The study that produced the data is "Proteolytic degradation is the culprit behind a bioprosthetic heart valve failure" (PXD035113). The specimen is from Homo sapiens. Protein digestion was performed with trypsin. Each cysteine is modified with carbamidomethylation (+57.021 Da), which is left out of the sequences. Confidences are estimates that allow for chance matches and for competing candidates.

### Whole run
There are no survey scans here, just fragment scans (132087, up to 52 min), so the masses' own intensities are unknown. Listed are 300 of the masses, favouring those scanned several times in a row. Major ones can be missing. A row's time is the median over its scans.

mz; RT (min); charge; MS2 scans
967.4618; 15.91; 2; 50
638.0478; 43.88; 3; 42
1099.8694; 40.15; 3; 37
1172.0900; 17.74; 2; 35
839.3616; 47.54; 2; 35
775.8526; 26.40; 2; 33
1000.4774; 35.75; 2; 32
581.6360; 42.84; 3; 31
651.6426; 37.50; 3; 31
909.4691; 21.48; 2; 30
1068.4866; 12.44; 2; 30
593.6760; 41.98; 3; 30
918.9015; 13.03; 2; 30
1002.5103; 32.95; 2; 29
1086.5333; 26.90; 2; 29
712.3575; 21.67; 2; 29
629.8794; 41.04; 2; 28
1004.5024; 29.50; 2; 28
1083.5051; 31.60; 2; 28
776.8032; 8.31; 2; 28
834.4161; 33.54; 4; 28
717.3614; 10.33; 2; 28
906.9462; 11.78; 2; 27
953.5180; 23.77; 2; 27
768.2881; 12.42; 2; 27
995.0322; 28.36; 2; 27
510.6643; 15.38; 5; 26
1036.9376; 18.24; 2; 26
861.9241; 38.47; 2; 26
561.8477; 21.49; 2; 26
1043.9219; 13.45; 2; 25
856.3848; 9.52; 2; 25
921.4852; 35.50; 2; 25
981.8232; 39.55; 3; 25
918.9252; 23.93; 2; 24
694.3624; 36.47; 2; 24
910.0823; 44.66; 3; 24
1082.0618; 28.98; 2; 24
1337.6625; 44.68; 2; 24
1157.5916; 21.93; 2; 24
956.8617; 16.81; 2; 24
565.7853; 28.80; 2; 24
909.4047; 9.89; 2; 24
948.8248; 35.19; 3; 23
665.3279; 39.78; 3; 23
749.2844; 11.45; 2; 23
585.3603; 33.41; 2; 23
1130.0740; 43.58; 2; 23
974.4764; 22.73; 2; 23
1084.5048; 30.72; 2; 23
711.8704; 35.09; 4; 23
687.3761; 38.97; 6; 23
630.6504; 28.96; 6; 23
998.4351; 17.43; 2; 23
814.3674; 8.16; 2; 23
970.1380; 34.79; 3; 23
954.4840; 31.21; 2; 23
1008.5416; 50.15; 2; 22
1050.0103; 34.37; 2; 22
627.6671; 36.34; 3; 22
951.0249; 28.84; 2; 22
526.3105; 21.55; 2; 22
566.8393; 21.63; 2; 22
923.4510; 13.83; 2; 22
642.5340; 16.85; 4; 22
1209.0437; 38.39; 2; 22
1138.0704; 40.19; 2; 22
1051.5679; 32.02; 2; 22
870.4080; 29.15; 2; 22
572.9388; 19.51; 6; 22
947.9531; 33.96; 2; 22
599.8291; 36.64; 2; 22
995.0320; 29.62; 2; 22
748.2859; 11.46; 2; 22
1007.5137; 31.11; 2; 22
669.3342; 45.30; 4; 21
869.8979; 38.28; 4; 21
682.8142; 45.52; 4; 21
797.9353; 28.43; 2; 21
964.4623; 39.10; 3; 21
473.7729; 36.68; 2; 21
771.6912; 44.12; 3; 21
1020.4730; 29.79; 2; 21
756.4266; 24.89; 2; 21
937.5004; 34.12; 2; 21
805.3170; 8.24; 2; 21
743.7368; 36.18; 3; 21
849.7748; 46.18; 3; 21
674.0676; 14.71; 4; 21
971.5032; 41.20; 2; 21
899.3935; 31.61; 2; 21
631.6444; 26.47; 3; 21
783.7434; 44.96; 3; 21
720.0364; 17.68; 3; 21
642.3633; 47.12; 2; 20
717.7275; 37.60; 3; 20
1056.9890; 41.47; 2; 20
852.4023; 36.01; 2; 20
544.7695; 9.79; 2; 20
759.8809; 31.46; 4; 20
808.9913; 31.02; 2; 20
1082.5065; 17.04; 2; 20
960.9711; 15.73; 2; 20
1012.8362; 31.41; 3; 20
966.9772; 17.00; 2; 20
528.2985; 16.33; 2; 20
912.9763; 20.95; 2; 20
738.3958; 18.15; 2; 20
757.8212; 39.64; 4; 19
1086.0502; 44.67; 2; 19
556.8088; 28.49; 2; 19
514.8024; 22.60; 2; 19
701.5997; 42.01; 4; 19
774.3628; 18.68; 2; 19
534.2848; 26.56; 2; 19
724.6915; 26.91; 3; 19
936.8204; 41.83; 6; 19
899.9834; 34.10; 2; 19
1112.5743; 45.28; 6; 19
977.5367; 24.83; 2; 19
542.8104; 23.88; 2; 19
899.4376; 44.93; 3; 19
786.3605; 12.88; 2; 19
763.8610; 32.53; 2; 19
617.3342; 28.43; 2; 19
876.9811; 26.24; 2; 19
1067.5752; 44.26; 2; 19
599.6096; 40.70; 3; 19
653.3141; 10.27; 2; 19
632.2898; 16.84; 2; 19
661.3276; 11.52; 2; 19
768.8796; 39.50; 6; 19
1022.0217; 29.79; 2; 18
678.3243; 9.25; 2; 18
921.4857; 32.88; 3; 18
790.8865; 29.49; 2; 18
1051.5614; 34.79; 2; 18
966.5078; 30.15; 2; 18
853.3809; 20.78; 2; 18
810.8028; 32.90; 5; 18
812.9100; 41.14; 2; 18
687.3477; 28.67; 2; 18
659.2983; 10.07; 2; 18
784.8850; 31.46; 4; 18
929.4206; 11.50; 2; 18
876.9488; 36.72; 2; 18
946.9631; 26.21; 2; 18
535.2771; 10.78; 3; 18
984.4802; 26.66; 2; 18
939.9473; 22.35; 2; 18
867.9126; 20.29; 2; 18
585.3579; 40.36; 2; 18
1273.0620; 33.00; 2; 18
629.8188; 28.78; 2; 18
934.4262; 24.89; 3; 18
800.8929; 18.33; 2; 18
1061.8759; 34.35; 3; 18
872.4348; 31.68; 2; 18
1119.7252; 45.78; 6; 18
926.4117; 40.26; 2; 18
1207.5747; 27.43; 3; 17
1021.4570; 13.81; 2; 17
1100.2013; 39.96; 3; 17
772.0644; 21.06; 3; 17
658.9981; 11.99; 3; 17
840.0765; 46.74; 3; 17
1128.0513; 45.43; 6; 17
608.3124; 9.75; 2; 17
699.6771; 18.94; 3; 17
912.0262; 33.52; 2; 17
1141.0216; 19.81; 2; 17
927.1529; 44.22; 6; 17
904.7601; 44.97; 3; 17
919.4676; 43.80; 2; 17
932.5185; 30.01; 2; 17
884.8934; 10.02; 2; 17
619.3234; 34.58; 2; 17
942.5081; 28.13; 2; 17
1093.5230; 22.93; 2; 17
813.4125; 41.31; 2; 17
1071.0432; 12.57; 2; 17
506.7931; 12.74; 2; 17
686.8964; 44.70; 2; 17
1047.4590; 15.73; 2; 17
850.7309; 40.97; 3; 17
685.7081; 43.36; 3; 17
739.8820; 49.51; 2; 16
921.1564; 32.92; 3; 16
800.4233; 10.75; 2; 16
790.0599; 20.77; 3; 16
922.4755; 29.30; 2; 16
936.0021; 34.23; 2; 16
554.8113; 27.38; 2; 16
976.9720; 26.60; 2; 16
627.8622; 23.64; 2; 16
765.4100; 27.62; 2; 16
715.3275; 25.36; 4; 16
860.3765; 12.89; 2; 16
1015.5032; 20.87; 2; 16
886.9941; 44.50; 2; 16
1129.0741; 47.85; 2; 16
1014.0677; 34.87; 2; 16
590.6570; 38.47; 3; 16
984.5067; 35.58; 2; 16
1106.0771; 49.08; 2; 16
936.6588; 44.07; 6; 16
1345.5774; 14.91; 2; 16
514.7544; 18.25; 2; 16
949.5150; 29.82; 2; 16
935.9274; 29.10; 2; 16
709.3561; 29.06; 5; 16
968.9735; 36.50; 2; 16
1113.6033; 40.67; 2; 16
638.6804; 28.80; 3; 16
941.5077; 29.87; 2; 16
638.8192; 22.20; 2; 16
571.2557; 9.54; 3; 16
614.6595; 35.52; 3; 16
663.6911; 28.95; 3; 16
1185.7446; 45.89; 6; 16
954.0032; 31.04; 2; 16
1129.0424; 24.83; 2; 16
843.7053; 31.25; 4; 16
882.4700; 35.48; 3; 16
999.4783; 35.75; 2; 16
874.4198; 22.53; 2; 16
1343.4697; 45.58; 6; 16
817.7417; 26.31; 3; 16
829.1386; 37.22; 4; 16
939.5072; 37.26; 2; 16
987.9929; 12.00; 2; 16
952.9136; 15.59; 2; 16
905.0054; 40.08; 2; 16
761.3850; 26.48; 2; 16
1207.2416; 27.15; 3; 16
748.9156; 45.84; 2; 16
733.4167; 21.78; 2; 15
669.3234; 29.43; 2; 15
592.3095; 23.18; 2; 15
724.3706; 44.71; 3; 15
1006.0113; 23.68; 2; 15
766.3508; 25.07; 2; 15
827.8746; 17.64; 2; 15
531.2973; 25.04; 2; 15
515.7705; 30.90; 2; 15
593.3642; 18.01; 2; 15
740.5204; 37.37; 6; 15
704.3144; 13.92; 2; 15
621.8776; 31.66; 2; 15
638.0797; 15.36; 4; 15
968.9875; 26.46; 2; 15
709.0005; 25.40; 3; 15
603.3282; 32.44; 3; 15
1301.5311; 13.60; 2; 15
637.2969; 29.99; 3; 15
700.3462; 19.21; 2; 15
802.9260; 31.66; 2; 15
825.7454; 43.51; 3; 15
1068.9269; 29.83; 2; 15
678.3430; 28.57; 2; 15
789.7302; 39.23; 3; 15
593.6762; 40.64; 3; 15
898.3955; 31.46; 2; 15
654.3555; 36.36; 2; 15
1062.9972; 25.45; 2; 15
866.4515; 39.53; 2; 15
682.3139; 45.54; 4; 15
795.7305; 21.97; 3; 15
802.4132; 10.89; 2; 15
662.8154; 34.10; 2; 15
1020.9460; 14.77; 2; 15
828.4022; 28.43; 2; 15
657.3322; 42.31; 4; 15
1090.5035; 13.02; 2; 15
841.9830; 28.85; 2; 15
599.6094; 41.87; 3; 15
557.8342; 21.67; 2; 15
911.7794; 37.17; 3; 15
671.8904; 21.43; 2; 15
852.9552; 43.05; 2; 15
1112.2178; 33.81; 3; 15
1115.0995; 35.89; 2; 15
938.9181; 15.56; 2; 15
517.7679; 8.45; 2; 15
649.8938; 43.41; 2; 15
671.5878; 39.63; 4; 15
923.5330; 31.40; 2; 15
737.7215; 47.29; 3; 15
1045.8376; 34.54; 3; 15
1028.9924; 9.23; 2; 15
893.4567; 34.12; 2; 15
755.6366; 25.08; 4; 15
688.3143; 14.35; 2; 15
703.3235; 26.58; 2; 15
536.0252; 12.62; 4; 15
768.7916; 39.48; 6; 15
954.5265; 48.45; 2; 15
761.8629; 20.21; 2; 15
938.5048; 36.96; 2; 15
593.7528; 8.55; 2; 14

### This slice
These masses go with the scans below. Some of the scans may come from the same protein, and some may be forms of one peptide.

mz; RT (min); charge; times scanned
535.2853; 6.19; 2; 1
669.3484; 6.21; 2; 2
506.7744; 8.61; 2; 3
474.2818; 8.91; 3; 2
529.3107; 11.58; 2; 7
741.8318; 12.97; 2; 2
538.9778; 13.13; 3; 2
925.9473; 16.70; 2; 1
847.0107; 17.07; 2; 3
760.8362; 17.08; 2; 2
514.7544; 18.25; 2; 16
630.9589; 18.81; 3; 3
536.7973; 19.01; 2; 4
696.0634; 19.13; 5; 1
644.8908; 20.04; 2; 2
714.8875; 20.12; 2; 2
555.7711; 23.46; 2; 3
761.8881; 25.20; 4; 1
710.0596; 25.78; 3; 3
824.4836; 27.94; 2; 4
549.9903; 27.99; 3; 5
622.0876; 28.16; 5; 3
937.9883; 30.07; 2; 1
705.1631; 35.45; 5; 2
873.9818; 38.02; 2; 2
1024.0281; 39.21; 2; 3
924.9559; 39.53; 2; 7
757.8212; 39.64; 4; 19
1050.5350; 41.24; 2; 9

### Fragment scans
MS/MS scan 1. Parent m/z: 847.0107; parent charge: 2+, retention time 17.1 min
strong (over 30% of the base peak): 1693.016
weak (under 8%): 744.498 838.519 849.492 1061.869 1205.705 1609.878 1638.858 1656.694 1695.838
Matches:
* YLIVVRPAPPPSQKK (60%)
* other (40%)
Fragment annotation:
| m/z | ion |
|---|---|
| 1693.016 | prec |

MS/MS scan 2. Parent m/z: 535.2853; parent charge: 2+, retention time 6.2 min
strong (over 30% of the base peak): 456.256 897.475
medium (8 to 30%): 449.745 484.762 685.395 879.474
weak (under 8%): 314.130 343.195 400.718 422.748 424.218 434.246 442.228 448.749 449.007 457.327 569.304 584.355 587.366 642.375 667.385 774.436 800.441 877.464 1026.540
Matches:
* TAPDTKPSPR (99%)
Fragment annotation:
| m/z | ion |
|---|---|
| 400.718 | y7²⁺ |
| 442.228 | internal PDTK |
| 456.256 | y4 |
| 484.762 | y9²⁺ |
| 584.355 | y5 |
| 667.385 | y6-H2O |
| 685.395 | y6 |
| 800.441 | y7 |
| 879.474 | y8-H2O |
| 897.475 | y8 |

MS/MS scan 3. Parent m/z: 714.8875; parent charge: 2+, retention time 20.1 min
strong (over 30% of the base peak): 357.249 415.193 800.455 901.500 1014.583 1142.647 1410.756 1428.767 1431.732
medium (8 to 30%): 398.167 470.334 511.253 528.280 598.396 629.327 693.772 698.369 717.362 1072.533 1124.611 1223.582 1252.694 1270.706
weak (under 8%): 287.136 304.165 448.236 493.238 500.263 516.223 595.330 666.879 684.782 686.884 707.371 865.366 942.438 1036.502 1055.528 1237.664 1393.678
Matches:
* TGQQLTSDQLPIK (99%)
Fragment annotation:
| m/z | ion |
|---|---|
| 287.136 | b3 |
| 357.249 | y3 |
| 398.167 | b4-NH3 |
| 415.193 | b4 |
| 470.334 | y4 |
| 511.253 | b5-NH3 |
| 528.280 | b5 |
| 598.396 | y5 |
| 629.327 | b6 |
| 800.455 | y7 |
| 901.500 | y8 |
| 1014.583 | y9 |
| 1072.533 | b10 |
| 1142.647 | y10 |
| 1252.694 | y11-H2O |
| 1270.706 | y11 |
| 1428.767 | prec |

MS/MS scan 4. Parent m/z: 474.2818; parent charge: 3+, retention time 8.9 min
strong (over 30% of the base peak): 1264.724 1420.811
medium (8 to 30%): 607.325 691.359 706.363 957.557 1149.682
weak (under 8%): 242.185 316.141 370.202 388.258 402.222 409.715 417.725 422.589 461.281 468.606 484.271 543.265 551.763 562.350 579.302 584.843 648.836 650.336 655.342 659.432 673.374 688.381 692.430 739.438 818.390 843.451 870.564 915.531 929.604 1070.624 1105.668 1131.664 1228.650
Matches:
* RPPLPPRPTHPR (90%)
Fragment annotation:
| m/z | ion |
|---|---|
| 468.606 | prec-NH3³⁺ |
| 607.325 | y5 |
| 843.451 | y7-NH3 |
| 1070.624 | y9 |
| 1131.664 | b10-H2O |
| 1149.682 | b10 |
| 1264.724 | y11 |

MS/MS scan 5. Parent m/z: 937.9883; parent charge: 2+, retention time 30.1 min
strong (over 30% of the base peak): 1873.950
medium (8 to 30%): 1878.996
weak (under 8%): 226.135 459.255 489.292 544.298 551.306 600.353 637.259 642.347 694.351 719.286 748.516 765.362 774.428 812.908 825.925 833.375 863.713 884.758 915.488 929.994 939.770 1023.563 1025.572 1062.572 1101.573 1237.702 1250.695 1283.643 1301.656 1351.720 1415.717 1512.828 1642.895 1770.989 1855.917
Matches: no peptide assigned

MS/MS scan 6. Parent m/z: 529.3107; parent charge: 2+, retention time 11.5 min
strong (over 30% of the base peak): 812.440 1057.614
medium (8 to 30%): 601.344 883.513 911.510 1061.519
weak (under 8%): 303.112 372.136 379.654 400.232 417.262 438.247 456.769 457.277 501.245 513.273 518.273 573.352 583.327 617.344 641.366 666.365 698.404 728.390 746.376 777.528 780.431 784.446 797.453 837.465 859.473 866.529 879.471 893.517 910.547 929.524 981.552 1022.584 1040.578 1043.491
Matches:
* FLRPSPNVK (99%)
Fragment annotation:
| m/z | ion |
|---|---|
| 400.232 | b3-NH3 |
| 417.262 | b3 |
| 438.247 | internal RPSP |
| 457.277 | y4 |
| 573.352 | a5 |
| 583.327 | b5-H2O |
| 601.344 | b5 |
| 641.366 | y6 |
| 698.404 | b6 |
| 780.431 | y7-NH3 |
| 784.446 | a7 |
| 797.453 | y7 |
| 812.440 | b7 |
| 883.513 | a8 |
| 910.547 | y8 |
| 911.510 | b8 |
| 1057.614 | prec |

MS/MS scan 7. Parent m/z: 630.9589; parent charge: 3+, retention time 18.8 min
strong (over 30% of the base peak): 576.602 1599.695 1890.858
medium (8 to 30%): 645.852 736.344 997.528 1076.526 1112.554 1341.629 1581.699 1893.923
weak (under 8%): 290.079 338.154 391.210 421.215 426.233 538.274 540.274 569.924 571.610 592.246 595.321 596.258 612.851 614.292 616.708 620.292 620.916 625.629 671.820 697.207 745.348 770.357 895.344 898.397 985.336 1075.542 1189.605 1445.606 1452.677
Matches:
* YKEENDDFASFRVDR (90%)
Fragment annotation:
| m/z | ion |
|---|---|
| 391.210 | internal SFR |
| 421.215 | b3 |
| 614.292 | y10²⁺ |
| 997.528 | y8 |
| 1112.554 | y9 |
| 1341.629 | y11 |
| 1452.677 | y12-H2O |
| 1581.699 | y13-H2O |
| 1599.695 | y13 |

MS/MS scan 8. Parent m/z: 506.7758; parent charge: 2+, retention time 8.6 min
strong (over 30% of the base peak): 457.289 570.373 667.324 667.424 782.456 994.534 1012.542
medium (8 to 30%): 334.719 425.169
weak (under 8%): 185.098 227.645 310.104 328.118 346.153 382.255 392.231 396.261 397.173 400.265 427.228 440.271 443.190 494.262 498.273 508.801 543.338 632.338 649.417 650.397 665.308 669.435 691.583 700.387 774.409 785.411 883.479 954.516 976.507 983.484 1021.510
Matches:
* ETDPLGKPR (99%)
Fragment annotation:
| m/z | ion |
|---|---|
| 328.118 | b3-H2O |
| 382.255 | y3-H2O |
| 396.261 | internal PLGK |
| 400.265 | y3 |
| 425.169 | b4-H2O |
| 457.289 | y4 |
| 570.373 | y5 |
| 650.397 | y6-NH3 |
| 667.424 | y6 |
| 782.456 | y7 |
| 1012.542 | prec |

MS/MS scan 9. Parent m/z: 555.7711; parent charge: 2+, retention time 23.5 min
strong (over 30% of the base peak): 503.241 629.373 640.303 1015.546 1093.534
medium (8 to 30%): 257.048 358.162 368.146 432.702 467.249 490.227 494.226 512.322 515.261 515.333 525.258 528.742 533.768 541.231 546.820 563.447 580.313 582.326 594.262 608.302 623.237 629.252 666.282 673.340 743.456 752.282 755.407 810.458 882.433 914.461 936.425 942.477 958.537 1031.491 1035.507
Matches:
* DLELHPACR (98%)
Fragment annotation:
| m/z | ion |
|---|---|
| 358.162 | b3 |
| 503.241 | y4 |
| 580.313 | a5 |
| 608.302 | b5 |
| 640.303 | y5 |
| 882.433 | y7 |
| 936.425 | b8 |

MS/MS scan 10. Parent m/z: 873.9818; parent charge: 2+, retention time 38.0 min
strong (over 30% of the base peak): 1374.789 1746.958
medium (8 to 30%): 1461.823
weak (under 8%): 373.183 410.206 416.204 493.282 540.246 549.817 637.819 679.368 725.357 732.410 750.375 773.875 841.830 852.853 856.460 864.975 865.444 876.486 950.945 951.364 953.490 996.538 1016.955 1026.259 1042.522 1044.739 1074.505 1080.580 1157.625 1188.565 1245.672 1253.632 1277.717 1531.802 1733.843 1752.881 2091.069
Matches:
* WVSPPALKDFLFQAK (90%)
Fragment annotation:
| m/z | ion |
|---|---|
| 373.183 | b3 |
| 493.282 | y4 |
| 679.368 | y12-NH3²⁺ |
| 864.975 | prec-H2O²⁺ |
| 996.538 | y8 |
| 1277.717 | y11 |
| 1374.789 | y12 |
| 1461.823 | y13 |
| 1746.958 | prec |

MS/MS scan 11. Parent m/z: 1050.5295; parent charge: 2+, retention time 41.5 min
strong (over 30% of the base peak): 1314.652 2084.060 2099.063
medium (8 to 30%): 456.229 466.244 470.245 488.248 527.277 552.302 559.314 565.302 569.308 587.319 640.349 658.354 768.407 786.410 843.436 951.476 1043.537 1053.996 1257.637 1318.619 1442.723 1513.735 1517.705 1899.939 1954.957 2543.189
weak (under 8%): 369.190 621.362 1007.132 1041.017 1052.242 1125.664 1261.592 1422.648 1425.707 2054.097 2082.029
Matches:
* LSWTVAQGPFDSFVVQYR (90%)
Fragment annotation:
| m/z | ion |
|---|---|
| 369.190 | b3-H2O |
| 466.244 | y3 |
| 470.245 | b4-H2O |
| 488.248 | b4 |
| 565.302 | y4 |
| 569.308 | b5-H2O |
| 587.319 | b5 |
| 640.349 | b6-H2O |
| 658.354 | b6 |
| 768.407 | b7-H2O |
| 786.410 | b7 |
| 843.436 | b8 |
| 1257.637 | y10 |
| 1314.652 | y11 |
| 1425.707 | y12-NH3 |
| 1442.723 | y12 |
| 1513.735 | y13 |
| 1899.939 | y16 |

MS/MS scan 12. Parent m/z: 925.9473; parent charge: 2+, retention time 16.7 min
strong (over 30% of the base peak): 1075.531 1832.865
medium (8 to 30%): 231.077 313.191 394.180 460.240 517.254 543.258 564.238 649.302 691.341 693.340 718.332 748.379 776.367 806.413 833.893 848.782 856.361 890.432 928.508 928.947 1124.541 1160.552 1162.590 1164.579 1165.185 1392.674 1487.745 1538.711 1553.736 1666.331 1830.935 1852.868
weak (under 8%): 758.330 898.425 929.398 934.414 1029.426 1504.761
Matches:
* AIQM[+15.9949]TQSPSSLSASVGDR (85%)
* other (15%)
Fragment annotation:
| m/z | ion |
|---|---|
| 313.191 | b3 |
| 543.258 | b5-H2O |
| 691.341 | y7 |
| 776.367 | b7 |
| 833.893 | y16²⁺ |
| 890.432 | y17²⁺ |
| 1075.531 | y11 |
| 1160.552 | b11 |
| 1162.590 | y12 |
| 1504.761 | b15 |
| 1538.711 | y15 |

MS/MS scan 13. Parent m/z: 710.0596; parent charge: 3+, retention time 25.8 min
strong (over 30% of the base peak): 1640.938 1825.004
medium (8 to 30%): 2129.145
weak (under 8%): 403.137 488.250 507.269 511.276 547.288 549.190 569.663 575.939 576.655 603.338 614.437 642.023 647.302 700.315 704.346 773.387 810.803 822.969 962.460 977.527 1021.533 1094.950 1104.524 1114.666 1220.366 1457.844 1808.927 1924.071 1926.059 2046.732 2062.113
Matches:
* FGVPSPSTLEPHPRPLLQR (90%)
Fragment annotation:
| m/z | ion |
|---|---|
| 488.250 | b5 |
| 773.387 | b8 |
| 977.527 | b18²⁺ |
| 1640.938 | y14 |
| 1825.004 | y16 |
| 1924.071 | y17 |

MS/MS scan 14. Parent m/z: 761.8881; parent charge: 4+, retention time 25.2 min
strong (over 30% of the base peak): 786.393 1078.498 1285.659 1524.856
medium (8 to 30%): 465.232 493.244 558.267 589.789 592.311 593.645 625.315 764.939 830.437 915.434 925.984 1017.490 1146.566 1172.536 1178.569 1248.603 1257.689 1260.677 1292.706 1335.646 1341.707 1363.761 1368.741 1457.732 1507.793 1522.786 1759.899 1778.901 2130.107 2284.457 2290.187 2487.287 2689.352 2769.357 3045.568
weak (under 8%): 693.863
Matches:
* GADINAP[+15.9949]DKHHITPLLSAVYEGHVSCVK (20%)
* GADINAPDKH[+15.9949]HITPLLSAVYEGHVSCVK (5%)
* other (75%)
Fragment annotation (best match):
| m/z | ion |
|---|---|
| 493.244 | y4 |
| 592.311 | y5 |
| 786.393 | y7 |
| 915.434 | y8 |
| 1078.498 | y9 |
| 1172.536 | b11 |
| 1248.603 | y11 |
| 1335.646 | y12 |
| 1759.899 | y16 |
| 2130.107 | b20 |

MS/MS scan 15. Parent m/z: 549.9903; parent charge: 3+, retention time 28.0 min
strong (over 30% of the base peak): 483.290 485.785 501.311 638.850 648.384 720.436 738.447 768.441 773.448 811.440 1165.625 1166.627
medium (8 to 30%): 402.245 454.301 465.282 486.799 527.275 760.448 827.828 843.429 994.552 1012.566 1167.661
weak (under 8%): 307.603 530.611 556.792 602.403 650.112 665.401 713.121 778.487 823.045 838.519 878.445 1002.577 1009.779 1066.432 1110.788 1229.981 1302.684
Matches:
* LAGLKPGTVYFVQVR (90%)
Fragment annotation:
| m/z | ion |
|---|---|
| 402.245 | y3 |
| 501.311 | y4 |
| 638.850 | y11-NH3²⁺ |
| 648.384 | y5 |
| 720.436 | b8-H2O |
| 738.447 | b8 |
| 811.440 | y6 |
| 1165.625 | y10 |

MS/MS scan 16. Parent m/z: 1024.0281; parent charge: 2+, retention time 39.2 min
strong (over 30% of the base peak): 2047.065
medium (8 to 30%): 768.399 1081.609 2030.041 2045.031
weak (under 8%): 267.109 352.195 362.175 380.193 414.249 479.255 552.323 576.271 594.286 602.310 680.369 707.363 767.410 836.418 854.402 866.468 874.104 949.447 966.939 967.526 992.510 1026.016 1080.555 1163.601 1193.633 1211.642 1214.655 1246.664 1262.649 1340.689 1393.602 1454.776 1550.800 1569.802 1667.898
Matches:
* EHIVDLEMLTVSSIGTFR (99%)
Fragment annotation:
| m/z | ion |
|---|---|
| 267.109 | b2 |
| 352.195 | a3 |
| 380.193 | b3 |
| 479.255 | b4 |
| 576.271 | b5-H2O |
| 594.286 | b5 |
| 680.369 | y6 |
| 707.363 | b6 |
| 767.410 | y7 |
| 836.418 | b7 |
| 866.468 | y8 |
| 949.447 | b8-H2O |
| 967.526 | y9 |
| 1080.555 | b9 |
| 1193.633 | y11-H2O |
| 1211.642 | y11 |
| 1262.649 | b11-H2O |
| 1340.689 | y12 |
| 1550.800 | y14-H2O |
| 1667.898 | y15 |
| 2047.065 | prec |

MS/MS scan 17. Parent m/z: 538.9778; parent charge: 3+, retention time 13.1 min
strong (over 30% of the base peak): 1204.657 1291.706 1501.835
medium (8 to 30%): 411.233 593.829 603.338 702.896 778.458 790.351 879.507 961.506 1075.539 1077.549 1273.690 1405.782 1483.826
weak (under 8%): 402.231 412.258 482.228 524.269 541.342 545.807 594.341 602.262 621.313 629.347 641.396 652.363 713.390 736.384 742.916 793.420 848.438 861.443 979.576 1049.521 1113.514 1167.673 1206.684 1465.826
Matches:
* IPLSPEVTHTKPAPK (99%)
Fragment annotation:
| m/z | ion |
|---|---|
| 412.258 | y4 |
| 524.269 | internal PLSPE |
| 545.807 | y10-NH3²⁺ |
| 593.829 | b11-NH3²⁺ |
| 641.396 | y6 |
| 702.896 | y13²⁺ |
| 742.916 | y14-NH3²⁺ |
| 778.458 | y7 |
| 879.507 | y8 |
| 1204.657 | y11 |
| 1273.690 | y12-H2O |
| 1291.706 | y12 |
| 1483.826 | y14-H2O |
| 1501.835 | y14 |

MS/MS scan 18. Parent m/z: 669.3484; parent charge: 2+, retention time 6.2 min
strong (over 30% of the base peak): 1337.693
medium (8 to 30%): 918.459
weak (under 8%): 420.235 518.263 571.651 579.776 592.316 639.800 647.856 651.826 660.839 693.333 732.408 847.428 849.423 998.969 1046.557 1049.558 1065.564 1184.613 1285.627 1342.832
Matches:
* GPHKADSIQGTAR (99%)
Fragment annotation:
| m/z | ion |
|---|---|
| 420.235 | b4 |
| 592.316 | y11²⁺ |
| 660.839 | prec-NH3²⁺ |
| 693.333 | b7 |
| 732.408 | y7 |
| 847.428 | y8 |
| 918.459 | y9 |
| 1046.557 | y10 |
| 1337.693 | prec |

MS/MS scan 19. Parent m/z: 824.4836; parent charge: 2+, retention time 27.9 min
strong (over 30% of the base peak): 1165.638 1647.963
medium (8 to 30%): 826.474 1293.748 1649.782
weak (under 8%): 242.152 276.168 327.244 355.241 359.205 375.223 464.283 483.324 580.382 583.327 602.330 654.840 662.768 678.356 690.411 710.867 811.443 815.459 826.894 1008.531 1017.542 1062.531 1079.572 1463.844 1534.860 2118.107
Matches:
* LAGLKPGTVYFVQVR (99%)
Fragment annotation:
| m/z | ion |
|---|---|
| 242.152 | b3 |
| 355.241 | b4 |
| 483.324 | b5 |
| 580.382 | b6 |
| 583.327 | y10²⁺ |
| 811.443 | y6 |
| 1165.638 | y10 |
| 1293.748 | y11 |
| 1463.844 | y13 |
| 1534.860 | y14 |
| 1647.963 | prec |

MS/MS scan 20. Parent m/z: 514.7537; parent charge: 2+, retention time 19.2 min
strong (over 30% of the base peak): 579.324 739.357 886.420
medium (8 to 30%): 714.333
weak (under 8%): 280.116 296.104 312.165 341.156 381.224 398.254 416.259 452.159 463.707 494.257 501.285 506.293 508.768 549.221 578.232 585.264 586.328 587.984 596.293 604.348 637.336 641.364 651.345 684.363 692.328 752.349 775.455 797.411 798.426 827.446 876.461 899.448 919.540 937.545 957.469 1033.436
Matches:
* AAFCYQIR (99%)
Fragment annotation:
| m/z | ion |
|---|---|
| 416.259 | y3 |
| 452.159 | internal CYQ |
| 579.324 | y4 |
| 739.357 | y5 |
| 886.420 | y6 |
| 957.469 | y7 |

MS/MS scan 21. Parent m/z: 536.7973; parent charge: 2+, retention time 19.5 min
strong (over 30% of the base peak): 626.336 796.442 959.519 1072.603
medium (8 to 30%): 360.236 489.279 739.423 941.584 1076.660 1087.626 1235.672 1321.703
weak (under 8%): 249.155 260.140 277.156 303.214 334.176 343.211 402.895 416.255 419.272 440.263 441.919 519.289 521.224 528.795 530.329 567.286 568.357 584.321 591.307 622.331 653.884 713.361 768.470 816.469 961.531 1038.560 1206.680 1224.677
Matches:
* LYGLHEGKR (99%)
Fragment annotation:
| m/z | ion |
|---|---|
| 277.156 | b2 |
| 303.214 | y2 |
| 334.176 | b3 |
| 343.211 | y3-NH3 |
| 360.236 | y3 |
| 489.279 | y4 |
| 584.321 | b5 |
| 626.336 | y5 |
| 713.361 | b6 |
| 739.423 | y6 |
| 796.442 | y7 |
| 959.519 | y8 |

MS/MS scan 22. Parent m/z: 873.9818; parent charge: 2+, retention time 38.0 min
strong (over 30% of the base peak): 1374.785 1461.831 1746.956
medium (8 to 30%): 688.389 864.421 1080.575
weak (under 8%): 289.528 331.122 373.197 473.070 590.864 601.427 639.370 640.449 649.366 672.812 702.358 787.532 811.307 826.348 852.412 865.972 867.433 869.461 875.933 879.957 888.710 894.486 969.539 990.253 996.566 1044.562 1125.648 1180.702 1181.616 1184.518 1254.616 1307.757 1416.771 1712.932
Matches:
* WVSPPALKDFLFQAK (90%)
Fragment annotation:
| m/z | ion |
|---|---|
| 639.370 | y11²⁺ |
| 996.566 | y8 |
| 1374.785 | y12 |
| 1461.831 | y13 |
| 1746.956 | prec |

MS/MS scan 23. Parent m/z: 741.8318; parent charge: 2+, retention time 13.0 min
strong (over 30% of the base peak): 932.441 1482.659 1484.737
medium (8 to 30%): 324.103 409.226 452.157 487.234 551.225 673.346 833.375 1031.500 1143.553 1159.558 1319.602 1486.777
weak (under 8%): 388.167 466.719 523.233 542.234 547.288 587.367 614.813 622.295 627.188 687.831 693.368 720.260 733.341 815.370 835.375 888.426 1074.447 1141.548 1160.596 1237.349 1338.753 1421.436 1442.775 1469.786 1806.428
Matches:
* YCQVVCTYHPR (99%)
Fragment annotation:
| m/z | ion |
|---|---|
| 324.103 | b2 |
| 388.167 | internal CQV |
| 409.226 | y3 |
| 452.157 | b3 |
| 466.719 | y7²⁺ |
| 487.234 | internal CQVV |
| 523.233 | a4 |
| 551.225 | b4 |
| 673.346 | y5 |
| 815.370 | y6-H2O |
| 833.375 | y6 |
| 932.441 | y7 |
| 1031.500 | y8 |
| 1074.447 | b8 |
| 1141.548 | y9-H2O |
| 1159.558 | y9 |
| 1319.602 | y10 |
| 1482.659 | prec |

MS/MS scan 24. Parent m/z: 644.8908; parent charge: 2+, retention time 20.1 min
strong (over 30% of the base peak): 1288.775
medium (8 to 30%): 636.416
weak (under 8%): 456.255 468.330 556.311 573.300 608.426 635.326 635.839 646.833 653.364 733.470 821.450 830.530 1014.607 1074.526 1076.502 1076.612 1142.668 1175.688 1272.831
Matches:
* IVVRPAPPPSQK (99%)
Fragment annotation:
| m/z | ion |
|---|---|
| 468.330 | b4 |
| 556.311 | y5 |
| 608.426 | a6 |
| 636.416 | b6 |
| 653.364 | y6 |
| 733.470 | b7 |
| 821.450 | y8 |
| 830.530 | b8 |
| 1014.607 | b10 |
| 1076.612 | y10 |
| 1142.668 | b11 |
| 1175.688 | y11 |
| 1288.775 | prec |

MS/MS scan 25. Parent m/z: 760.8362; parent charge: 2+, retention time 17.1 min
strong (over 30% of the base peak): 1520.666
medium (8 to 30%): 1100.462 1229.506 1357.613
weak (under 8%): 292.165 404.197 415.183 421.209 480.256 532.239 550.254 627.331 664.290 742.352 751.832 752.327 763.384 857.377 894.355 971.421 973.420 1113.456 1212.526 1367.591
Compared with scan 7, the neutral mass is about 370.20 Da lighter. Recurring here: scan 7's b3. Moved by the same mass: scan 7's y8 to 627.331 (y5 here), y9 to 742.352 (y6 here), y11 to 971.421 (y8 here), y13 to 1229.506 (y10 here).
Matches:
* YKEENDDFASFR (99%)
Fragment annotation:
| m/z | ion |
|---|---|
| 292.165 | b2 |
| 421.209 | b3 |
| 480.256 | y4 |
| 532.239 | b4-H2O |
| 550.254 | b4 |
| 627.331 | y5 |
| 664.290 | b5 |
| 742.352 | y6 |
| 751.832 | prec-H2O²⁺ |
| 752.327 | prec-NH3²⁺ |
| 857.377 | y7 |
| 894.355 | b7 |
| 971.421 | y8 |
| 1100.462 | y9 |
| 1229.506 | y10 |
| 1357.613 | y11 |
| 1520.666 | prec |

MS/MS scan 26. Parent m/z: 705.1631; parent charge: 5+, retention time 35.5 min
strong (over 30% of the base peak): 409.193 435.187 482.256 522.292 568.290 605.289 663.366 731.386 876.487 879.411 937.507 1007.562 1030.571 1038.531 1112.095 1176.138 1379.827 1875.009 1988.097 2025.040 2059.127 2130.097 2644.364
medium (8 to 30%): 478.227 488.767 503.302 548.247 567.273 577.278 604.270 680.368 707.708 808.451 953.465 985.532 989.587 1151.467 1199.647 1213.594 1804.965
Matches:
* VFTSSTISGGYAEYALAADHTVYKLPEKLDFK (60%)
* other (40%)
Fragment annotation:
| m/z | ion |
|---|---|
| 435.187 | internal AEYA |
| 522.292 | y4 |
| 605.289 | b6-H2O |
| 663.366 | y17³⁺ |
| 876.487 | y7 |
| 985.532 | y17-H2O²⁺ |
| 1038.531 | b29³⁺ |
| 1176.138 | y20²⁺ |
| 1875.009 | y16 |
| 1988.097 | y17 |
| 2059.127 | y18 |

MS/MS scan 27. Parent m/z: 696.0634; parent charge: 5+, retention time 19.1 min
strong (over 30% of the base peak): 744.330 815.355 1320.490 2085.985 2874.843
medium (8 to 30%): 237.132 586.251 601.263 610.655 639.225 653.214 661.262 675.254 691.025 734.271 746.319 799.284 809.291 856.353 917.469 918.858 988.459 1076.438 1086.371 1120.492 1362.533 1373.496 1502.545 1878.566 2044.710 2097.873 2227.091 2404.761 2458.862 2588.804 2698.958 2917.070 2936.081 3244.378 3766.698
Matches:
* IQCAAGYEQSEHNVCQDIDECTAGTHNCR with an iron(III) ion in place of three protons (+52.911 Da); the site is not settled (40%)
* other (60%)
Fragment annotation:
| m/z | ion |
|---|---|
| 586.251 | y4 |
| 744.330 | y6 |
| 746.319 | b7-H2O |
| 815.355 | y7 |
| 918.858 | y15²⁺ |
| 1076.438 | y9 |
| 1320.490 | y11 |
| 1502.545 | y25²⁺ |

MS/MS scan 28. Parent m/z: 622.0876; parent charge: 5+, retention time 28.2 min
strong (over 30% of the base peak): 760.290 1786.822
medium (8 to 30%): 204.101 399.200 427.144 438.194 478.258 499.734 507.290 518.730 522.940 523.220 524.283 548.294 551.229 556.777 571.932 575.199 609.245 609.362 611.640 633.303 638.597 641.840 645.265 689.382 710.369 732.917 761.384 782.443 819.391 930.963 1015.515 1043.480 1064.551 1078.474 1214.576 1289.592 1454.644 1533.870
Matches:
* NCHYANLNGLYGSTVDHQGVSWYHWK (60%)
* other (40%)
Fragment annotation:
| m/z | ion |
|---|---|
| 399.200 | internal NLNG |
| 575.199 | b4 |
| 633.303 | y4 |
| 760.290 | b6 |
| 819.391 | y5 |
| 1786.822 | y15 |

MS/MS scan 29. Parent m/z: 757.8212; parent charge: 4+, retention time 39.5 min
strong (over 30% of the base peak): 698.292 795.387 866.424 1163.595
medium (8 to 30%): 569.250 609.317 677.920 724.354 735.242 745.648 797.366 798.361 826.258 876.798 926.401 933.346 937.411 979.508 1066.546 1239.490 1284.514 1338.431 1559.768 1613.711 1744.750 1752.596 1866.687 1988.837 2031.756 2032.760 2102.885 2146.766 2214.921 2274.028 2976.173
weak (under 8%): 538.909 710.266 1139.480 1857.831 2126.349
Matches:
* YYWEVHM[+15.9949]GDSWNWAFGVCNNYWK (60%)
* other (40%)
Fragment annotation:
| m/z | ion |
|---|---|
| 724.354 | y5 |
| 1284.514 | b10 |
| 1744.750 | y13 |
| 1988.837 | b15 |

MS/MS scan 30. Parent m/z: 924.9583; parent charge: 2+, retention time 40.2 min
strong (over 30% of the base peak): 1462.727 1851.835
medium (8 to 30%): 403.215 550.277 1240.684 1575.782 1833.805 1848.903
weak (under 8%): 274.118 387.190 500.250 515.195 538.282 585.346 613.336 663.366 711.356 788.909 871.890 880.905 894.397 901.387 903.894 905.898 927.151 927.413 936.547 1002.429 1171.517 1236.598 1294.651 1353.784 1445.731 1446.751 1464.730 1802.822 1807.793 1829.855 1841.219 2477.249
Matches:
* SWLPAGCETAILFPMR (99%)
Fragment annotation:
| m/z | ion |
|---|---|
| 274.118 | b2 |
| 403.215 | y3 |
| 515.195 | internal PAGCE |
| 550.277 | y4 |
| 663.366 | y5 |
| 901.387 | b8 |
| 1002.429 | b9 |
| 1294.651 | y11 |
| 1462.727 | y13 |
| 1575.782 | y14 |
| 1848.903 | prec |

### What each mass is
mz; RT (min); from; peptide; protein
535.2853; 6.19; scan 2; TAPDTKPSPR; TNXB
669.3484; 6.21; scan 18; GPHKADSIQGTAR; TNXB (or a close relative)
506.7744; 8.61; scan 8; ETDPLGKPR; ABI3BP
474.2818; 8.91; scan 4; RPPLPPRPTHPR; ABI3BP
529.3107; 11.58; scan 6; FLRPSPNVK; ABI3BP
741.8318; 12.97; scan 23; YCQVVCTYHPR; F11
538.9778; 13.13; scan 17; IPLSPEVTHTKPAPK; ABI3BP
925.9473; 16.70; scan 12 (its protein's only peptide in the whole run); AIQM[+15.9949]TQSPSSLSASVGDR; IGKV1-6 (rests on one peptide)
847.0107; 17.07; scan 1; YLIVVRPAPPPSQKK (uncertain); ABI3BP, if the peptide is right
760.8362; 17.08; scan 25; YKEENDDFASFR; HRG
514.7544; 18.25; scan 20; AAFCYQIR; MST1
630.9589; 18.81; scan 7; YKEENDDFASFRVDR; HRG
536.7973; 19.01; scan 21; LYGLHEGKR; TNXB (or a close relative)
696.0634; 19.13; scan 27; IQCAAGYEQSEHNVCQDIDECTAGTHNCR, carrying an iron(III) ion in place of three protons (+52.911 Da) at an undetermined site (only a guess); EFEMP1, if the peptide is right
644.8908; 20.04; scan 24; IVVRPAPPPSQK; ABI3BP
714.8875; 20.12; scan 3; TGQQLTSDQLPIK; ABI3BP
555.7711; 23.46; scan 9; DLELHPACR; PCOLCE
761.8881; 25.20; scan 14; GADINAP[+15.9949]DKHHITPLLSAVYEGHVSCVK (only a guess); MTPN, if the peptide is right
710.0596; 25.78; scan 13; FGVPSPSTLEPHPRPLLQR; TNXB (or a close relative)
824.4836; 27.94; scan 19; LAGLKPGTVYFVQVR; CRLF1
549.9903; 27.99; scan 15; LAGLKPGTVYFVQVR; CRLF1
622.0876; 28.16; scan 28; NCHYANLNGLYGSTVDHQGVSWYHWK (uncertain); TNXB, if the peptide is right
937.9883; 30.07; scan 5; no label; -
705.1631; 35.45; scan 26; VFTSSTISGGYAEYALAADHTVYKLPEKLDFK (uncertain); CRYZ, if the peptide is right
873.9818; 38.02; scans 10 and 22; WVSPPALKDFLFQAK; CRLF1
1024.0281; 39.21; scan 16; EHIVDLEMLTVSSIGTFR; EFEMP1
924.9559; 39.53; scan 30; SWLPAGCETAILFPMR; PTX3
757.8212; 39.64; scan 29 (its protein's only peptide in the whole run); YYWEVHM[+15.9949]GDSWNWAFGVCNNYWK (uncertain); TRIM51, if the peptide is right (rests on one peptide)
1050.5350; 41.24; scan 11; LSWTVAQGPFDSFVVQYR; TNXB

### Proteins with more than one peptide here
- Scans 2, 11, 13, 18 and 21: 5 peptides of Tenascin-X (TNXB, P22105). These scans cover residues 3348-3357, 3467-3484, 3624-3632, 3689-3707 and 3738-3750 of its 4244 residues. 3 of the peptides could also come from a close relative. Scan 28 may belong here too.
- Scans 3, 4, 6, 8, 17 and 24: 6 peptides of Target of Nesh-SH3 (ABI3BP, Q7Z7G0). These scans cover residues 47-55, 94-105, 514-528, 699-710, 782-790 and 1017-1029 of its 1068 residues. Scan 1 may belong here too.
- Scans 7 and 25: 2 peptides of Histidine-rich glycoprotein (HRG, P04196). These scans cover residues 165-179 of its 525 residues.
- Scans 10, 15, 19 and 22: 2 peptides of Cytokine receptor-like factor 1 (CRLF1, O75462). These scans cover residues 257-271 and 298-312 of its 422 residues.